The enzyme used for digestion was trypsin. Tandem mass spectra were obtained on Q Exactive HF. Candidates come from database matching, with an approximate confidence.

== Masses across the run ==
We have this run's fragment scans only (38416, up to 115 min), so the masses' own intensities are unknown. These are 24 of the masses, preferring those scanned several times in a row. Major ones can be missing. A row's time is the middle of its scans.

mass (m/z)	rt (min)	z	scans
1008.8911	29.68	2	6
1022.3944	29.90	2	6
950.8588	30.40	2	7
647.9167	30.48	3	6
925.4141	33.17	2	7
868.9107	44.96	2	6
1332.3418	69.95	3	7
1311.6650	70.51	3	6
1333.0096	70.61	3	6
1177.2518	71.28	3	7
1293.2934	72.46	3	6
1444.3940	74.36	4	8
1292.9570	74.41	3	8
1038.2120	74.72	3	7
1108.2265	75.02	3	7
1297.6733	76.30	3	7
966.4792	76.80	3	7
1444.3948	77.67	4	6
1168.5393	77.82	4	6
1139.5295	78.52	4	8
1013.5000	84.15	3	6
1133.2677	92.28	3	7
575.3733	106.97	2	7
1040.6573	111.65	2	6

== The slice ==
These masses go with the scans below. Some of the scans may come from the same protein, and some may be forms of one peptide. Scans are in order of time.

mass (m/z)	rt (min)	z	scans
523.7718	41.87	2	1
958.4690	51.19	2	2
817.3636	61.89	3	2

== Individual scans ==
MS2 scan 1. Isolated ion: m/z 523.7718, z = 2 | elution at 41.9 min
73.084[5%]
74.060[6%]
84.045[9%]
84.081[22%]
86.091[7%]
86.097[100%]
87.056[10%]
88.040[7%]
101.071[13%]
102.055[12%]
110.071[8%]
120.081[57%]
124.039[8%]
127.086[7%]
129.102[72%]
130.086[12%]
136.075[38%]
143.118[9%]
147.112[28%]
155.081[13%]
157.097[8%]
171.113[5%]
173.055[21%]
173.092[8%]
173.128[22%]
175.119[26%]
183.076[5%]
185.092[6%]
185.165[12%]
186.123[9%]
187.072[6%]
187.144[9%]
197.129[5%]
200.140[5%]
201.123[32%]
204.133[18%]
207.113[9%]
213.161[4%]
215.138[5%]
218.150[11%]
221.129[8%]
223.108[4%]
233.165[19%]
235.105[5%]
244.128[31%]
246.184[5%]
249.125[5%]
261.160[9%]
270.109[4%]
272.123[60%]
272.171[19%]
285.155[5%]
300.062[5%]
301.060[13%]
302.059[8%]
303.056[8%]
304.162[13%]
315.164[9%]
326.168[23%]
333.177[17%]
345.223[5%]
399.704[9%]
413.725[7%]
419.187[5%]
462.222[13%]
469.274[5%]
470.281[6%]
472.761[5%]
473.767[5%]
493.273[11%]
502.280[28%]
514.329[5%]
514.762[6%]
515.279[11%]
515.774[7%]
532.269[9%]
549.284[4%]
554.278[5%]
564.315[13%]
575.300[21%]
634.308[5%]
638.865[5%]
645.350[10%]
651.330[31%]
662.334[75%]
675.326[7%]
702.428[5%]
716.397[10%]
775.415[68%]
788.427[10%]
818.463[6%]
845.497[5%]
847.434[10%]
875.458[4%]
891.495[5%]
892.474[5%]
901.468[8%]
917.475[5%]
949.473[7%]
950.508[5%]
Potential peptides:
  SPSSLLEDAK - highly likely, 95%
Assignments: 84.05 is imm. E-H2O, 84.08 is imm. K-NH3, 86.10 is imm. L/I, 88.04 is imm. D, 102.06 is imm. E, 129.10 is y1-H2O, 130.09 is y1-NH3, 147.11 is y1, 157.10 is a2, 185.09 is b2, 200.14 is y2-H2O, 201.12 is y2-NH3, 218.15 is y2, 244.13 is a3, 272.12 is b3, 315.16 is y3-H2O, 333.18 is y3, 462.22 is y4, 514.76 is p-H2O^2, 575.30 is y5, 775.42 is y7

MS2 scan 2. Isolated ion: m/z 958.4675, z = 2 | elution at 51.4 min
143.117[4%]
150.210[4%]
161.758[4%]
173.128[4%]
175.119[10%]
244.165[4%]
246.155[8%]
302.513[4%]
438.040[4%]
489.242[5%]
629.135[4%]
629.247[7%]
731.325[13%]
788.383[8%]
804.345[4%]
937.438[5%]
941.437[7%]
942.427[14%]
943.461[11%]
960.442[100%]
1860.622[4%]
Potential peptides:
  EEELQAALARAEDEGGAR as its M+1 isotope - more likely than not, 80%
Assignments: 175.12 is y1, 246.16 is y2, 489.24 is y5, 804.35 is y8, 942.43 is y9-H2O, 960.44 is y9

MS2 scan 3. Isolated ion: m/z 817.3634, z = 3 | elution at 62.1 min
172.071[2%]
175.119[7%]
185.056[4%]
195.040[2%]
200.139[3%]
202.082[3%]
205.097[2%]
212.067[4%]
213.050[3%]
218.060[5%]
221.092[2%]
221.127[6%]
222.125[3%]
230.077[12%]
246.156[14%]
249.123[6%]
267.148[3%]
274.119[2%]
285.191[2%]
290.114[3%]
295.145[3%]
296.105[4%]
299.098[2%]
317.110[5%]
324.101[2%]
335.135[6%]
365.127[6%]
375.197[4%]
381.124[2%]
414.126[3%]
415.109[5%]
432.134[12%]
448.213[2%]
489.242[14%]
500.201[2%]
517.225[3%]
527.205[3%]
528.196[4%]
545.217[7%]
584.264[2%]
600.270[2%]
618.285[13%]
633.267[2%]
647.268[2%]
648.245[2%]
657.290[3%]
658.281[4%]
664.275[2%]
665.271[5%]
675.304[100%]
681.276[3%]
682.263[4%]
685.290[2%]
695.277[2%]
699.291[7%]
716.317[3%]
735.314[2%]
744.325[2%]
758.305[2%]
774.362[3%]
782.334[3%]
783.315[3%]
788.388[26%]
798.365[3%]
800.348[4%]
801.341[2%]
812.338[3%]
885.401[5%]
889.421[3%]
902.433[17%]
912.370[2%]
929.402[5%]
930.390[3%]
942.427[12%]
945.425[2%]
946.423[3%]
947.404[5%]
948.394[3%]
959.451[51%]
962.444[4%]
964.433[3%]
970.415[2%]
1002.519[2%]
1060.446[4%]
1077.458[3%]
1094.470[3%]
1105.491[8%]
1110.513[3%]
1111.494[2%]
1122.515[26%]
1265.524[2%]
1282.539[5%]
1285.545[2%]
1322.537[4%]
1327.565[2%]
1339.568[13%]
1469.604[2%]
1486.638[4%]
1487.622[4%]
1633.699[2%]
Potential peptides:
  MSCVARSGGAGGGACGFRSGAGSFGSR - less likely, 35%
Assignments: 175.12 is y1, 633.27 is b15^2, 735.31 is b7, 885.40 is b20^2, 1265.52 is b15, 1322.54 is b16, 1469.60 is b17

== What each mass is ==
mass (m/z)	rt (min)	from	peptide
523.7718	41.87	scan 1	SPSSLLEDAK
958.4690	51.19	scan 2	EEELQAALARAEDEGGAR as its M+1 isotope (uncertain)
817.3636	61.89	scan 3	MSCVARSGGAGGGACGFRSGAGSFGSR (only a guess)